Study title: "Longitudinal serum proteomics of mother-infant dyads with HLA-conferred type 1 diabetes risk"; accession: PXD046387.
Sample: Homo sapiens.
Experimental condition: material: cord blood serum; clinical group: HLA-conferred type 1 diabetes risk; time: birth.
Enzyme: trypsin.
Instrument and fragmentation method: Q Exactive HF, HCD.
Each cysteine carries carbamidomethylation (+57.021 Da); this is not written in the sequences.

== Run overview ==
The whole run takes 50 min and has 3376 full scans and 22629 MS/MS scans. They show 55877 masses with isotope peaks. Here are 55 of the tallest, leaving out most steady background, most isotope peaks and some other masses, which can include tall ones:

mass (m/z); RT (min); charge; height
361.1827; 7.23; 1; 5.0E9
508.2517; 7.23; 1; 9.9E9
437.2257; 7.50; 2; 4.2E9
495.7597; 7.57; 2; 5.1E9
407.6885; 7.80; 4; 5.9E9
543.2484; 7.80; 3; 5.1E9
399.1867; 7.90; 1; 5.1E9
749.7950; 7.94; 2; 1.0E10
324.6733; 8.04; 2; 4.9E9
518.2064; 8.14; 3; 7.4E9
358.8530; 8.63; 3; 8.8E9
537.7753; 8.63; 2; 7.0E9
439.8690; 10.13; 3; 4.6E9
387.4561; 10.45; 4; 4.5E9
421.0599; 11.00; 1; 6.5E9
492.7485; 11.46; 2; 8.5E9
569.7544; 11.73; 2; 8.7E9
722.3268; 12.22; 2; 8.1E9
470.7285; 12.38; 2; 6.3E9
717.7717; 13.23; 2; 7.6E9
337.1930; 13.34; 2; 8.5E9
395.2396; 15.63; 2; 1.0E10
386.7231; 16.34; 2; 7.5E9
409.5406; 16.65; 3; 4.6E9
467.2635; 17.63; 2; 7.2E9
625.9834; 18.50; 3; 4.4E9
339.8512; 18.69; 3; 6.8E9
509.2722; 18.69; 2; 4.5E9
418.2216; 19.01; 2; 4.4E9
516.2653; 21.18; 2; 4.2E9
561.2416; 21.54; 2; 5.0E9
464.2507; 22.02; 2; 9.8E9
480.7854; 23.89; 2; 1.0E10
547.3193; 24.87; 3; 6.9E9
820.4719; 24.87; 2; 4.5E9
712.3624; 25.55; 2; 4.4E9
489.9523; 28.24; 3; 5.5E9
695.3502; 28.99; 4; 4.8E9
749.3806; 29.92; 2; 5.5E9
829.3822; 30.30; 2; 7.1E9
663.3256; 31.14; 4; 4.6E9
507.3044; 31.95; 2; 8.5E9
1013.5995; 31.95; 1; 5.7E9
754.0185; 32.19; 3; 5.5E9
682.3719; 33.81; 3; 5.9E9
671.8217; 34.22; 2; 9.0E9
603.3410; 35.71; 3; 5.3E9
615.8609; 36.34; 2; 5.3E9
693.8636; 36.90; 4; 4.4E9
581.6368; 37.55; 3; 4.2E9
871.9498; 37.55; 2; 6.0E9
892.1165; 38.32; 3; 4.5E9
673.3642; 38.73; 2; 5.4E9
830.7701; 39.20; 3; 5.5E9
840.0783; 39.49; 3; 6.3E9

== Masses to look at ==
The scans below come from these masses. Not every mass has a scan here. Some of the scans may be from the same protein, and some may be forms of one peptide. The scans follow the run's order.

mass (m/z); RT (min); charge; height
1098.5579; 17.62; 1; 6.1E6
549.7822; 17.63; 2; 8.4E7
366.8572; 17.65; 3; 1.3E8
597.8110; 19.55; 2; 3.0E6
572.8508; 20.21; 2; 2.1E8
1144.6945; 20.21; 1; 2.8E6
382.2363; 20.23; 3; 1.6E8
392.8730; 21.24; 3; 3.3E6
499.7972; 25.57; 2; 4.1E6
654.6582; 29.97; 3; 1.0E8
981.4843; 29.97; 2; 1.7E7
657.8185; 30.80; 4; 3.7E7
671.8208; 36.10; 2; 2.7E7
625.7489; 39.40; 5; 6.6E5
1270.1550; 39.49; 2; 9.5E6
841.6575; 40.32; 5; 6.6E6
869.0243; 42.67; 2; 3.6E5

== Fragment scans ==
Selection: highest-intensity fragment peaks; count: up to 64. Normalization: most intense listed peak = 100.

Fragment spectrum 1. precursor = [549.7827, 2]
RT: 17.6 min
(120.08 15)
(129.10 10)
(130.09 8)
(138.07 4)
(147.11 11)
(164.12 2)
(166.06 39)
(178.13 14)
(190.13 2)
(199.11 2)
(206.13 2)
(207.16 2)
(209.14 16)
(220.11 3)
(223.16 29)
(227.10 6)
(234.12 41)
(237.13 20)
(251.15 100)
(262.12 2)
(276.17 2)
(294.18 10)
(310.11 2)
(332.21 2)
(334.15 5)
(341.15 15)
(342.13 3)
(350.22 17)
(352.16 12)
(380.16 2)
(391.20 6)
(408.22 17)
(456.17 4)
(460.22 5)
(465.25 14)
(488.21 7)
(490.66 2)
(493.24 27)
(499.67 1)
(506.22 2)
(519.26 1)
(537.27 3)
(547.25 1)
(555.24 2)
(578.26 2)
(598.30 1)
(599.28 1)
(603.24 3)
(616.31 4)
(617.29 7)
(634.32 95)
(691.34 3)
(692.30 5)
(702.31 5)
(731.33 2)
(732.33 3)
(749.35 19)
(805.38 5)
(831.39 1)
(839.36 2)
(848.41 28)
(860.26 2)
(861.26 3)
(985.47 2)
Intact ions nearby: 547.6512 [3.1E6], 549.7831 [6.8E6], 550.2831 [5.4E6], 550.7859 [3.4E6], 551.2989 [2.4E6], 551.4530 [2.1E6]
Peak identities: 147.11 (y1 +K); 294.18 (y2 +F); 408.22 (y3 +N); 537.27 (y4 +E); 634.32 (y5 +P); 749.35 (y6 +D); 848.41 (y7 +V); 985.47 (y8 +H); 493.24 (y8(2+)); 251.15 (b2 +LH); 350.22 (b3 +V); 465.25 (b4 +D); 691.34 (b6 +PE); 805.38 (b7 +N); 129.10 (y1-H2O); 130.09 (y1-NH3); 276.17 (y2-H2O); 391.20 (y3-NH3); 519.26 (y4-H2O); 616.31 (y5-H2O); 617.29 (y5-NH3); 731.33 (y6-H2O); 732.33 (y6-NH3); 831.39 (y7-NH3); 332.21 (b3-H2O); 223.16 (a2); 199.11 (int(PE-CO)); 209.14 (int(HV-CO)); 227.10 (int(PE)); 234.12 (int(NF-CO)); 237.13 (int(HV)); 262.12 (int(NF)); 341.15 (int(PEN)); 342.13 (int(DPE)); 352.16 (int(HVD)); 456.17 (int(DPEN)); 488.21 (int(PENF)); 120.08 (immonium F)
First choice: LHVDPENFK (99%)

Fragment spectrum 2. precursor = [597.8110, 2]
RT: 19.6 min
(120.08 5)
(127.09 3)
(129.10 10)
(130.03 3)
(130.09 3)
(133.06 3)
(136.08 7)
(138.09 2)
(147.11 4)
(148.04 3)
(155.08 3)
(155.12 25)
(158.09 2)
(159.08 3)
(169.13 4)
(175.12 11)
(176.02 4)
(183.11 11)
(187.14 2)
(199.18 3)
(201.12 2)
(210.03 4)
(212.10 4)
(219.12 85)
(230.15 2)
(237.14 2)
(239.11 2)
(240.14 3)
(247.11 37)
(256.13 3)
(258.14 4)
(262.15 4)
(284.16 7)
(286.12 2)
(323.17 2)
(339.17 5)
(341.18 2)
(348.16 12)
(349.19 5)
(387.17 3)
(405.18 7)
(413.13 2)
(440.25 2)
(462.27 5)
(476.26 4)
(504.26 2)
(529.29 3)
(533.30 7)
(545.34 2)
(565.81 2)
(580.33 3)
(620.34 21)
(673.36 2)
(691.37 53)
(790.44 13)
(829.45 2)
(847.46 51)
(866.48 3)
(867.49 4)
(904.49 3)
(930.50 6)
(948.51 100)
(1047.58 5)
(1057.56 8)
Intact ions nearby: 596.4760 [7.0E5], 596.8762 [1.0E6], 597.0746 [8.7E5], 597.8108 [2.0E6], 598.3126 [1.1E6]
Peak identities: 175.12 (y1 +R); 262.15 (y2 +S); 349.19 (y3 +S); 462.27 (y4 +L); 533.30 (y5 +A); 620.34 (y6 +S); 691.37 (y7 +A); 790.44 (y8 +V); 847.46 (y9 +G); 948.51 (y10 +T); 1047.58 (y11 +V); 247.11 (b2 +M(+15.99)V); 348.16 (b3 +T); 405.18 (b4 +G); 158.09 (y1-NH3); 673.36 (y7-H2O); 829.45 (y9-H2O); 930.50 (y10-H2O); 183.11 (b2-CH4SO); 284.16 (b3-CH4SO); 341.18 (b4-CH4SO); 387.17 (b4-H2O); 440.25 (b5-CH4SO); 219.12 (a2); 565.81 (precursor-CH4SO(2+)); 159.08 (int(TG)); 201.12 (int(VT)); 240.14 (int(VTG-H2O)); 258.14 (int(VTG))
First choice: M(+15.99)VTGVASALSSR (99%)

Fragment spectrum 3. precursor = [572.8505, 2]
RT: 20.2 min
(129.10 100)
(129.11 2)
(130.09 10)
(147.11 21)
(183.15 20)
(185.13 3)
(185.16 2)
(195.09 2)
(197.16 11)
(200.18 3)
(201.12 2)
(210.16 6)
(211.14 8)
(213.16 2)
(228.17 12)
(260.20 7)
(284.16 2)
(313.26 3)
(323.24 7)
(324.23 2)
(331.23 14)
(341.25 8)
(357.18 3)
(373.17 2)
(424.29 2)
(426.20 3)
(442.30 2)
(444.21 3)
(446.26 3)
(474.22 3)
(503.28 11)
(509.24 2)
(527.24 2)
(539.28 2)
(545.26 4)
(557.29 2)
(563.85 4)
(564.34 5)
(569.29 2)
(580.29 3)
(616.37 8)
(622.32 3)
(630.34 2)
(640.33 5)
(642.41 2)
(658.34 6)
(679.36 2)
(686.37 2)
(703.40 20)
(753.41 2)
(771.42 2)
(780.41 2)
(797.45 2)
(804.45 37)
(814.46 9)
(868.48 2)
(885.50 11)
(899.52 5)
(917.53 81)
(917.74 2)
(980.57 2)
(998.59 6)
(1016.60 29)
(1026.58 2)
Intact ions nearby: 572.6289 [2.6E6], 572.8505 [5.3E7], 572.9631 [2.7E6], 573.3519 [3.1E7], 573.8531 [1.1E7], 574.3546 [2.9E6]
Peak identities: 147.11 (y1 +K); 260.20 (y2 +I); 331.23 (y3 +A); 446.26 (y4 +D); 503.28 (y5 +G); 616.37 (y6 +L); 703.40 (y7 +S); 804.45 (y8 +T); 917.53 (y9 +L); 1016.60 (y10 +V); 228.17 (b2 +KV); 341.25 (b3 +L); 442.30 (b4 +T); 642.41 (b6 +SL); 814.46 (b8 +GD); 885.50 (b9 +A); 998.59 (b10 +I); 129.10 (y1-H2O); 130.09 (y1-NH3); 686.37 (y7-NH3); 899.52 (y9-H2O); 210.16 (b2-H2O); 211.14 (b2-NH3); 323.24 (b3-H2O); 324.23 (b3-NH3); 424.29 (b4-H2O); 868.48 (b9-NH3); 980.57 (b10-H2O); 200.18 (a2); 313.26 (a3); 563.85 (precursor-H2O(2+)); 564.34 (precursor-NH3(2+)); 185.13 (int(AI)); 185.16 (int(VL-CO)); 201.12 (int(SL)); 213.16 (int(VL)); 357.18 (int(LGDA)); 373.17 (int(SLGD))
First choice: KVLTSLGDAIK (99%)

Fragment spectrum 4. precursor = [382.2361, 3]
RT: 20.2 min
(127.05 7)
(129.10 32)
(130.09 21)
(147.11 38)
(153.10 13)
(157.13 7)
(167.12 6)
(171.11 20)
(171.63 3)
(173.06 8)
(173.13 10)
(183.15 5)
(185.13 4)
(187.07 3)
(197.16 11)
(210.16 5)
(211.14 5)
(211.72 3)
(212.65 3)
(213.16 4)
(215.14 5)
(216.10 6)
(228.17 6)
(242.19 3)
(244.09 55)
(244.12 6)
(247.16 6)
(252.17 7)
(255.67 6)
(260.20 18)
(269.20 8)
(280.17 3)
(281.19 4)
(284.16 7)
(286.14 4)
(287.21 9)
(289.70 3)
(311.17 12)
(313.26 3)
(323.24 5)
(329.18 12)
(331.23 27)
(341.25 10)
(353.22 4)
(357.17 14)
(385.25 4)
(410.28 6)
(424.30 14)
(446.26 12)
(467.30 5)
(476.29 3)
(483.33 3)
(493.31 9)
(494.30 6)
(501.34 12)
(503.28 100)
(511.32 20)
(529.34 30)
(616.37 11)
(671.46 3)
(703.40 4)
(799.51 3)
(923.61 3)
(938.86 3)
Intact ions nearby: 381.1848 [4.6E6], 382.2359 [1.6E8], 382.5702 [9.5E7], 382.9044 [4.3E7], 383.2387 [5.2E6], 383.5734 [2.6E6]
Same neutral mass as scan 3, in a different charge state and at about the same time. The peaks in common include scan 3's b3, y1, y2, y3, y4, y5, y6 and y7.
Peak identities: 147.11 (y1 +K); 260.20 (y2 +I); 331.23 (y3 +A); 446.26 (y4 +D); 503.28 (y5 +G); 616.37 (y6 +L); 703.40 (y7 +S); 228.17 (b2 +KV); 341.25 (b3 +L); 529.34 (b5 +TS); 129.10 (y1-H2O); 130.09 (y1-NH3); 242.19 (y2-H2O); 210.16 (b2-H2O); 211.14 (b2-NH3); 323.24 (b3-H2O); 424.30 (b4-H2O); 212.65 (b4-H2O(2+)); 511.32 (b5-H2O); 313.26 (a3); 501.34 (a5); 157.13 (int(AI-CO)); 171.11 (int(LG)); 173.06 (int(GD)); 185.13 (int(AI)); 187.07 (int(DA)); 213.16 (int(VL)); 215.14 (int(LT)); 244.09 (int(GDA)); 286.14 (int(LGD)); 357.17 (int(LGDA))
First choice: KVLTSLGDAIK (99%)

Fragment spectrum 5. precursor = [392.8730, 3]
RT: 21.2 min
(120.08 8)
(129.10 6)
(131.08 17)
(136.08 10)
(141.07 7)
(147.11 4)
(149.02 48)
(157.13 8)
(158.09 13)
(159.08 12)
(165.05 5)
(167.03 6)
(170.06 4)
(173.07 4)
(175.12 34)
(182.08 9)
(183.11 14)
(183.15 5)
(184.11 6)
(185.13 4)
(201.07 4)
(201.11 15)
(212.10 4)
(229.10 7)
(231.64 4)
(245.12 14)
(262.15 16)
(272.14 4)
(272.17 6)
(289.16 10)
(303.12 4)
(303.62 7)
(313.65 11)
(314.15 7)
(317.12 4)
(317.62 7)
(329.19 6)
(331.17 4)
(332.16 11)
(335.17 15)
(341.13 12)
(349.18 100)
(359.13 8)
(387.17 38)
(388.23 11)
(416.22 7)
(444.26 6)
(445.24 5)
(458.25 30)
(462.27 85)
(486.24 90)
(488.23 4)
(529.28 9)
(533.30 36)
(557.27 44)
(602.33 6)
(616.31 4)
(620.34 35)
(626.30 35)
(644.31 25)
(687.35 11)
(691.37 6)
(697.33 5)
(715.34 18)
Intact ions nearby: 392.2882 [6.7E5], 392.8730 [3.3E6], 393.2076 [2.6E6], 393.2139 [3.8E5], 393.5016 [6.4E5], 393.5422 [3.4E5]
Against scan 2, the neutral mass is about 18.01 Da lighter. Recurring here: that scan's y1, y2, y3, y4, y5, y6 and y7. Shifted by that mass: scan 2's b4 to 387.17.
Peak identities: 175.12 (y1 +R); 262.15 (y2 +S); 349.18 (y3 +S); 462.27 (y4 +L); 231.64 (y4(2+)); 533.30 (y5 +A); 620.34 (y6 +S); 691.37 (y7 +A); 387.17 (b4); 486.24 (b5 +V); 557.27 (b6 +A); 644.31 (b7 +S); 715.34 (b8 +A); 158.09 (y1-NH3); 245.12 (y2-NH3); 331.17 (y3-H2O); 332.16 (y3-NH3); 444.26 (y4-H2O); 445.24 (y4-NH3); 602.33 (y6-H2O); 183.11 (b2-CH4SO); 229.10 (b2-H2O); 626.30 (b7-H2O); 697.33 (b8-H2O); 458.25 (a5); 529.28 (a6); 616.31 (a7); 687.35 (a8); 131.08 (int(AS-CO)); 141.07 (int(T(-18.01)G)); 157.13 (int(AL-CO)); 159.08 (int(AS)); 185.13 (int(AL))
First choice: M(+15.99)VT(-18.01)GVASALSSR (75%) / something unlisted (25%)

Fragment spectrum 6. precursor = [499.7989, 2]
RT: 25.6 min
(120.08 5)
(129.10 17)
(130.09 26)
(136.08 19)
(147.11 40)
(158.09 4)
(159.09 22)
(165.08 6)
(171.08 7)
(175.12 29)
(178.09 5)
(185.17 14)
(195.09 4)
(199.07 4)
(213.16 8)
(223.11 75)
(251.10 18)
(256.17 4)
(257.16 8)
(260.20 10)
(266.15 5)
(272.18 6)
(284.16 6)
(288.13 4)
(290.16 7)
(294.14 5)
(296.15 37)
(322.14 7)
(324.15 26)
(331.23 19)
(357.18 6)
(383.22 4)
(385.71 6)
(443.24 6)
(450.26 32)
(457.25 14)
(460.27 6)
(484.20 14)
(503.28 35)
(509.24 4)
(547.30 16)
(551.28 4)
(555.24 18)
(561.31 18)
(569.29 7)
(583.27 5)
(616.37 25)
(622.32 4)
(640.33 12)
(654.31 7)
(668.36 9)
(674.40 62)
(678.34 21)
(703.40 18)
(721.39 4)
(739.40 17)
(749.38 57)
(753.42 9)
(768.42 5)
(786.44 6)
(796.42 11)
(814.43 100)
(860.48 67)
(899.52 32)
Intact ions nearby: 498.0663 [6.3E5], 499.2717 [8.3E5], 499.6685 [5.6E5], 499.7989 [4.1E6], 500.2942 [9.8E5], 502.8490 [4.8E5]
Against scan 3, this peptide measures about 146.10 Da lighter. Shared peaks include scan 3's y1, y2, y3, y5, y6 and y7. Shifted by that mass: that scan's b8 to 668.36 (b7 here), b9 to 739.40 (b8 here).
Peak identities: 147.11 (y1 +K); 260.20 (y2 +I); 331.23 (y3 +A); 503.28 (y5 +GD); 616.37 (y6 +L); 703.40 (y7 +S); 786.44 (y8 +T(-18.01)); 899.52 (y9 +L); 450.26 (y9(2+)); 213.16 (b2 +VL); 668.36 (b7); 739.40 (b8 +A); 129.10 (y1-H2O); 130.09 (y1-NH3); 768.42 (y8-H2O); 721.39 (b8-H2O); 185.17 (a2); 266.15 (int(LT(-18.01)S-H2O)); 284.16 (int(LT(-18.01)S)); 357.18 (int(LGDA))
First choice: VLT(-18.01)SLGDAIK (90%)

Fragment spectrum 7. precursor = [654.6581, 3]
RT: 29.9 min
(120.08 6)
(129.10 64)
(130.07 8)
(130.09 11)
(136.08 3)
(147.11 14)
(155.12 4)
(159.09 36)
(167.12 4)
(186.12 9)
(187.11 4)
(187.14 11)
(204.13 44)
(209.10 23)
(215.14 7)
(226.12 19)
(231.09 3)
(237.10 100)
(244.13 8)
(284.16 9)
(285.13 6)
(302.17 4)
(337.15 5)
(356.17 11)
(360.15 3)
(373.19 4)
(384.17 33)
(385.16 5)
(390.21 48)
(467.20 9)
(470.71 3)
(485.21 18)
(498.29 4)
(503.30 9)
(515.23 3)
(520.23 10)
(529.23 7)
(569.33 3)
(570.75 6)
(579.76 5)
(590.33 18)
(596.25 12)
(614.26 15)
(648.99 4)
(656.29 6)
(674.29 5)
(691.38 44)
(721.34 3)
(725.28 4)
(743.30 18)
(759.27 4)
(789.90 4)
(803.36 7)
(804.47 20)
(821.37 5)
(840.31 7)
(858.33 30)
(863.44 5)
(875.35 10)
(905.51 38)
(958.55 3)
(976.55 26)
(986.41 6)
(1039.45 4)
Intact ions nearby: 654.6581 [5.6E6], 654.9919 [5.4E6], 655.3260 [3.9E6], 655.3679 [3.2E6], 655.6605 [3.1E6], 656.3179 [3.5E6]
Peak identities: 147.11 (y1 +K); 204.13 (y2 +G); 390.21 (y3 +W); 503.30 (y4 +L); 590.33 (y5 +S); 691.38 (y6 +T); 804.47 (y7 +I); 905.51 (y8 +T); 976.55 (y9 +A); 789.90 (y14(2+)); 863.44 (y15(2+) +F); 237.10 (b2 +(+42.01)-GH); 384.17 (b3 +F); 485.21 (b4 +T); 614.26 (b5 +E); 743.30 (b6 +E); 858.33 (b7 +D); 986.41 (b8 +K); 529.23 (b9(2+) +A); 579.76 (b10(2+) +T); 129.10 (y1-H2O); 130.09 (y1-NH3); 186.12 (y2-H2O); 187.11 (y2-NH3); 373.19 (y3-NH3); 467.20 (b4-H2O); 596.25 (b5-H2O); 725.28 (b6-H2O); 840.31 (b7-H2O); 1039.45 (b9-H2O); 520.23 (b9-H2O(2+)); 570.75 (b10-H2O(2+)); 721.34 (b13-H2O(2+)); 209.10 (a2); 356.17 (a3); 648.99 (precursor-NH3(3+)); 187.14 (int(TI-CO)); 215.14 (int(TI)); 244.13 (int(DK)); 284.16 (int(ITS-H2O)); 285.13 (int(HF)); 302.17 (int(ITS)); 120.08 (immonium F); 159.09 (immonium W)
First choice: (+42.01)-GHFTEEDKATITSLWGK (99%)

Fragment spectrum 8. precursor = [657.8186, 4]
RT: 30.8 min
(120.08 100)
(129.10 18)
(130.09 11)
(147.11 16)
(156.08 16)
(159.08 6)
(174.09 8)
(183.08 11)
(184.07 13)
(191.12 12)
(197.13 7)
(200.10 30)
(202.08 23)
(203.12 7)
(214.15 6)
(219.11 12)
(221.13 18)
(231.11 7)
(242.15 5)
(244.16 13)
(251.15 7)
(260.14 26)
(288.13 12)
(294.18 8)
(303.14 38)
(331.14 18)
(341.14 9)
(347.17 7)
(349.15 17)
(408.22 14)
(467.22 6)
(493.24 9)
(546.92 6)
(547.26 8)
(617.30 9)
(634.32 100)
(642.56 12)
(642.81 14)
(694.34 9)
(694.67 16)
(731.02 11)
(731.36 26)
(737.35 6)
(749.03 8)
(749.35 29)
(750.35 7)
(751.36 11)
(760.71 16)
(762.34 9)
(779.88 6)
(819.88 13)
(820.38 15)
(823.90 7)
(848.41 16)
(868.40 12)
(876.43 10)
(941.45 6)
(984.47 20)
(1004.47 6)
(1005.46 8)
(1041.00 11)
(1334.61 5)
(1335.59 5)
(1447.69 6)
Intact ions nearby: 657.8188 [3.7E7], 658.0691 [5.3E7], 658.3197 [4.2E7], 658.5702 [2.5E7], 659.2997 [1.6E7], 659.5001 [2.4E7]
Relative to scan 1, the neutral mass is about 1529.69 Da heavier. Recurring here: scan 1's y1, y2, y3, y5, y6, y7 and y8(2+).
Peak identities: 147.11 (y1 +K); 294.18 (y2 +F); 408.22 (y3 +N); 634.32 (y5 +PE); 749.35 (y6 +D); 848.41 (y7 +V); 493.24 (y8(2+) +H); 751.36 (y12(2+)); 819.88 (y13(2+) +H); 546.92 (y13(3+)); 876.43 (y14(2+) +L); 984.47 (y16(2+) +SE); 1041.00 (y17(2+) +L); 694.34 (y17(3+)); 760.71 (y19(3+) +AQ); 202.08 (b2 +(+43.01)-GT); 349.15 (b3 +F); 129.10 (y1-H2O); 130.09 (y1-NH3); 617.30 (y5-NH3); 184.07 (b2-H2O); 331.14 (b3-H2O); 174.09 (a2); 191.12 (int(FA-CO)); 200.10 (int(AQ)); 214.15 (int(QL-CO)); 219.11 (int(FA)); 242.15 (int(QL)); 251.15 (int(LH)); 341.14 (int(PEN)); 347.17 (int(FAQ)); 467.22 (int(SELH)); 120.08 (immonium F); 547.26 (y13(3+)+i); 694.67 (y17(3+)+i); 820.38 (y13(2+)+i)
First choice: (+43.01)-GTFAQLSELHCDKLHVDPENFK (80%) / something unlisted (20%)

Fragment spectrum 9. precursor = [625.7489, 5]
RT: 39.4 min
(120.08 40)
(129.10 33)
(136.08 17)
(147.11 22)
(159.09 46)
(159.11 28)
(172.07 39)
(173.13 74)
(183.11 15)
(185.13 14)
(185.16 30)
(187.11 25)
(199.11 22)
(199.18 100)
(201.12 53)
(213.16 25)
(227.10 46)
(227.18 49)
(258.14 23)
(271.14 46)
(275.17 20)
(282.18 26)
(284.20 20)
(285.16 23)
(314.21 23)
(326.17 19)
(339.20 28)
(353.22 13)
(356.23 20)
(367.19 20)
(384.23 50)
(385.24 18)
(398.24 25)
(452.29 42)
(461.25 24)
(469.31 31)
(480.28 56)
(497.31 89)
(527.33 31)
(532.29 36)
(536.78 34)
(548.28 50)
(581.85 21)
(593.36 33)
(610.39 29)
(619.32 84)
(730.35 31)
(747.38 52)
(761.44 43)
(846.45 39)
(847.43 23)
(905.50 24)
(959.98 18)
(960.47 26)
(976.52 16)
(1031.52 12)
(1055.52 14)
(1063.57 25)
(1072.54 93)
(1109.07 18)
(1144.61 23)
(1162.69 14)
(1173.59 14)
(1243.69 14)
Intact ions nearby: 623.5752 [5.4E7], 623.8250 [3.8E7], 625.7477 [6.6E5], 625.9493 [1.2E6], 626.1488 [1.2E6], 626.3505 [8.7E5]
Peak identities: 147.11 (y1 +K); 275.17 (y2 +Q); 461.25 (y3 +W); 548.28 (y4 +S); 619.32 (y5 +A); 747.38 (y6 +Q); 846.45 (y7 +V); 1072.54 (y9 +PE); 536.78 (y9(2+)); 1173.59 (y10 +T); 959.98 (y16(2+)); 227.18 (b2 +LL); 284.20 (b3 +G); 398.24 (b4 +N); 497.31 (b5 +V); 610.39 (b6 +L); 129.10 (y1-H2O); 258.14 (y2-NH3); 730.35 (y6-NH3); 1055.52 (y9-NH3); 480.28 (b5-NH3); 593.36 (b6-NH3); 199.18 (a2); 469.31 (a5); 172.07 (int(GN)); 173.13 (int(VT-CO)); 183.11 (int(VT-H2O)); 185.13 (int(LA)); 185.16 (int(VL-CO)); 199.11 (int(TP)); 201.12 (int(VT)); 213.16 (int(VL)); 227.10 (int(PE)); 271.14 (int(GNV)); 285.16 (int(LGN)); 314.21 (int(LVT)); 326.17 (int(PEV)); 384.23 (int(LGNV)); 385.24 (int(TVLA)); 120.08 (immonium F); 159.09 (immonium W)
First choice: LLGNVLVTVLAIHFGKEFTPEVQASWQK (99%)

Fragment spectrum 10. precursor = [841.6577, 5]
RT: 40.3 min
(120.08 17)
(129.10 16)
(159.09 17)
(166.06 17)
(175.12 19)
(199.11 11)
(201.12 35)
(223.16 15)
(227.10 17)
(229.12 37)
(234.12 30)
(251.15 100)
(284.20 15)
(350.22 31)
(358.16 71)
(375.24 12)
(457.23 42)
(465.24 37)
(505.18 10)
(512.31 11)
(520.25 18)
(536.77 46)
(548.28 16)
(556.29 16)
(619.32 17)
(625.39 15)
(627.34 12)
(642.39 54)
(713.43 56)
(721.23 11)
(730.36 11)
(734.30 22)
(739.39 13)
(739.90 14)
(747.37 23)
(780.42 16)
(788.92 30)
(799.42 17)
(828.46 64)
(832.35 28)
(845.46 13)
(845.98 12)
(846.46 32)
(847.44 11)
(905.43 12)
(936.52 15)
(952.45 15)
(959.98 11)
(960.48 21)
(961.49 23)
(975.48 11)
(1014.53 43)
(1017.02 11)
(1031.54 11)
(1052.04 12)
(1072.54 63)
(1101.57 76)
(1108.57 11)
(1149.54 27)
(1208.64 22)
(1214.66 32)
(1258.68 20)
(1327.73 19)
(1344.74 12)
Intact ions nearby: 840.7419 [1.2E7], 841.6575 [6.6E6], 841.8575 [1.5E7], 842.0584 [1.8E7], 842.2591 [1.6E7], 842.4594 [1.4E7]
Relative to scan 9, the neutral mass is about 1079.54 Da heavier. Recurring here: scan 9's y4, y5, y6, y7, y9, y9(2+) and y16(2+).
Peak identities: 548.28 (y4); 619.32 (y5 +A); 747.37 (y6 +Q); 846.46 (y7 +V); 975.48 (y8 +E); 1072.54 (y9 +P); 536.77 (y9(2+)); 959.98 (y16(2+)); 1052.04 (y18(2+) +AI); 1108.57 (y19(2+) +L); 1208.64 (y21(2+) +TV); 251.15 (b2 +LH); 350.22 (b3 +V); 465.24 (b4 +D); 952.45 (b8); 739.39 (b13(2+)); 788.92 (b14(2+) +V); 845.46 (b15(2+) +L); 129.10 (y1-H2O); 730.36 (y6-NH3); 780.42 (b14-NH3(2+)); 936.52 (b17-H2O(2+)); 223.16 (a2); 284.20 (int(LLG)); 120.08 (immonium F); 159.09 (immonium W); 739.90 (b13(2+)+i); 960.48 (y16(2+)+i)
First choice: LHVDPENFKLLGNVLVTVLAIHFGKEFTPEVQASWQK (90%)

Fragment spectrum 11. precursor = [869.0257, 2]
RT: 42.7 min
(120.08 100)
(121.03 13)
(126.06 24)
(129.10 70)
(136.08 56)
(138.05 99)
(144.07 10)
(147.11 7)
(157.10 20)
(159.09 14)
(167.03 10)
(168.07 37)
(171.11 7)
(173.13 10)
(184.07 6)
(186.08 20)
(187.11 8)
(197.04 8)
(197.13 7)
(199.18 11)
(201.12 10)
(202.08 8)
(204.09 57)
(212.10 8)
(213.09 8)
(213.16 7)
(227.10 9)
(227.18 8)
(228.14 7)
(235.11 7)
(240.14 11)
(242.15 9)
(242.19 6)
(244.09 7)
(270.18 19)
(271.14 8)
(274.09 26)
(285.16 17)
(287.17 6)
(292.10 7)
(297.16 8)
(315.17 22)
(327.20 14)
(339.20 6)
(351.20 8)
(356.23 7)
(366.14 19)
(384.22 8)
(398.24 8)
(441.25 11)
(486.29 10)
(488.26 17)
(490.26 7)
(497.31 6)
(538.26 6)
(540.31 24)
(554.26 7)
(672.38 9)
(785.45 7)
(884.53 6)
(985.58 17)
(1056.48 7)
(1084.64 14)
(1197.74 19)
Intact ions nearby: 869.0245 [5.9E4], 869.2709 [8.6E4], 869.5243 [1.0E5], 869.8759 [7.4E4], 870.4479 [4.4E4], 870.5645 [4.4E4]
Peak identities: 147.11 (y1 +K); 351.20 (y3 +FG); 488.26 (y4 +H); 672.38 (y6 +AI); 785.45 (y7 +L); 884.53 (y8 +V); 985.58 (y9 +T); 1084.64 (y10 +V); 1197.74 (y11 +L); 157.10 (b1 +(+43.01)-L); 270.18 (b2 +L); 327.20 (b3 +G); 441.25 (b4 +N); 540.31 (b5 +V); 187.11 (y2-NH3); 129.10 (a1); 242.19 (a2); 271.14 (int(GNV)); 384.22 (int(LGNV)); 120.08 (immonium F)
First choice: (+43.01)-LLGNVLVTVLAIHFGK (90%)

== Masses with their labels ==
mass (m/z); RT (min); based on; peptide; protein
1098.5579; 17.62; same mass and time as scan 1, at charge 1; LHVDPENFK; HBG2 (or a close relative)
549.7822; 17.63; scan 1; LHVDPENFK; HBG2 (or a close relative)
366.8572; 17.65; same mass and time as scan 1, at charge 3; LHVDPENFK; HBG2 (or a close relative)
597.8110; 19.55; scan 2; M(+15.99)VTGVASALSSR; HBG2 (or a close relative)
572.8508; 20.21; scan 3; KVLTSLGDAIK; HBG2 (or a close relative)
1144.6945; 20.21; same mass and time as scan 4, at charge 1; KVLTSLGDAIK; HBG2 (or a close relative)
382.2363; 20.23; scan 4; KVLTSLGDAIK; HBG2 (or a close relative)
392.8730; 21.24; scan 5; M(+15.99)VT(-18.01)GVASALSSR (uncertain); HBG2 (or a close relative), if the peptide is right
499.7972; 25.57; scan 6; VLT(-18.01)SLGDAIK; HBG2 (or a close relative)
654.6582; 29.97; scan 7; (+42.01)-GHFTEEDKATITSLWGK; HBG2 (or a close relative)
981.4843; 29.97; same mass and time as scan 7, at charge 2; (+42.01)-GHFTEEDKATITSLWGK; HBG2 (or a close relative)
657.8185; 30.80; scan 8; (+43.01)-GTFAQLSELHCDKLHVDPENFK (uncertain); HBG2 (or a close relative), if the peptide is right
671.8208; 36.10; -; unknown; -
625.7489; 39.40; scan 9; LLGNVLVTVLAIHFGKEFTPEVQASWQK; HBG2 (or a close relative)
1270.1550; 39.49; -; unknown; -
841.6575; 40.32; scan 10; LHVDPENFKLLGNVLVTVLAIHFGKEFTPEVQASWQK; HBG2 (or a close relative)
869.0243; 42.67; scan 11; (+43.01)-LLGNVLVTVLAIHFGK; HBG2 (or a close relative)

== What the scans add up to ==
- Scans 1, 2, 3, 4, 6, 7, 9, 10 and 11: 8 peptides of Hemoglobin subunit gamma-2 (HBG2, P69892). These scans cover residues 2-18, 67-77 and 97-145 of its 147 residues. 5 of the peptides could also come from a close relative. Scans 5 and 8 may belong here too.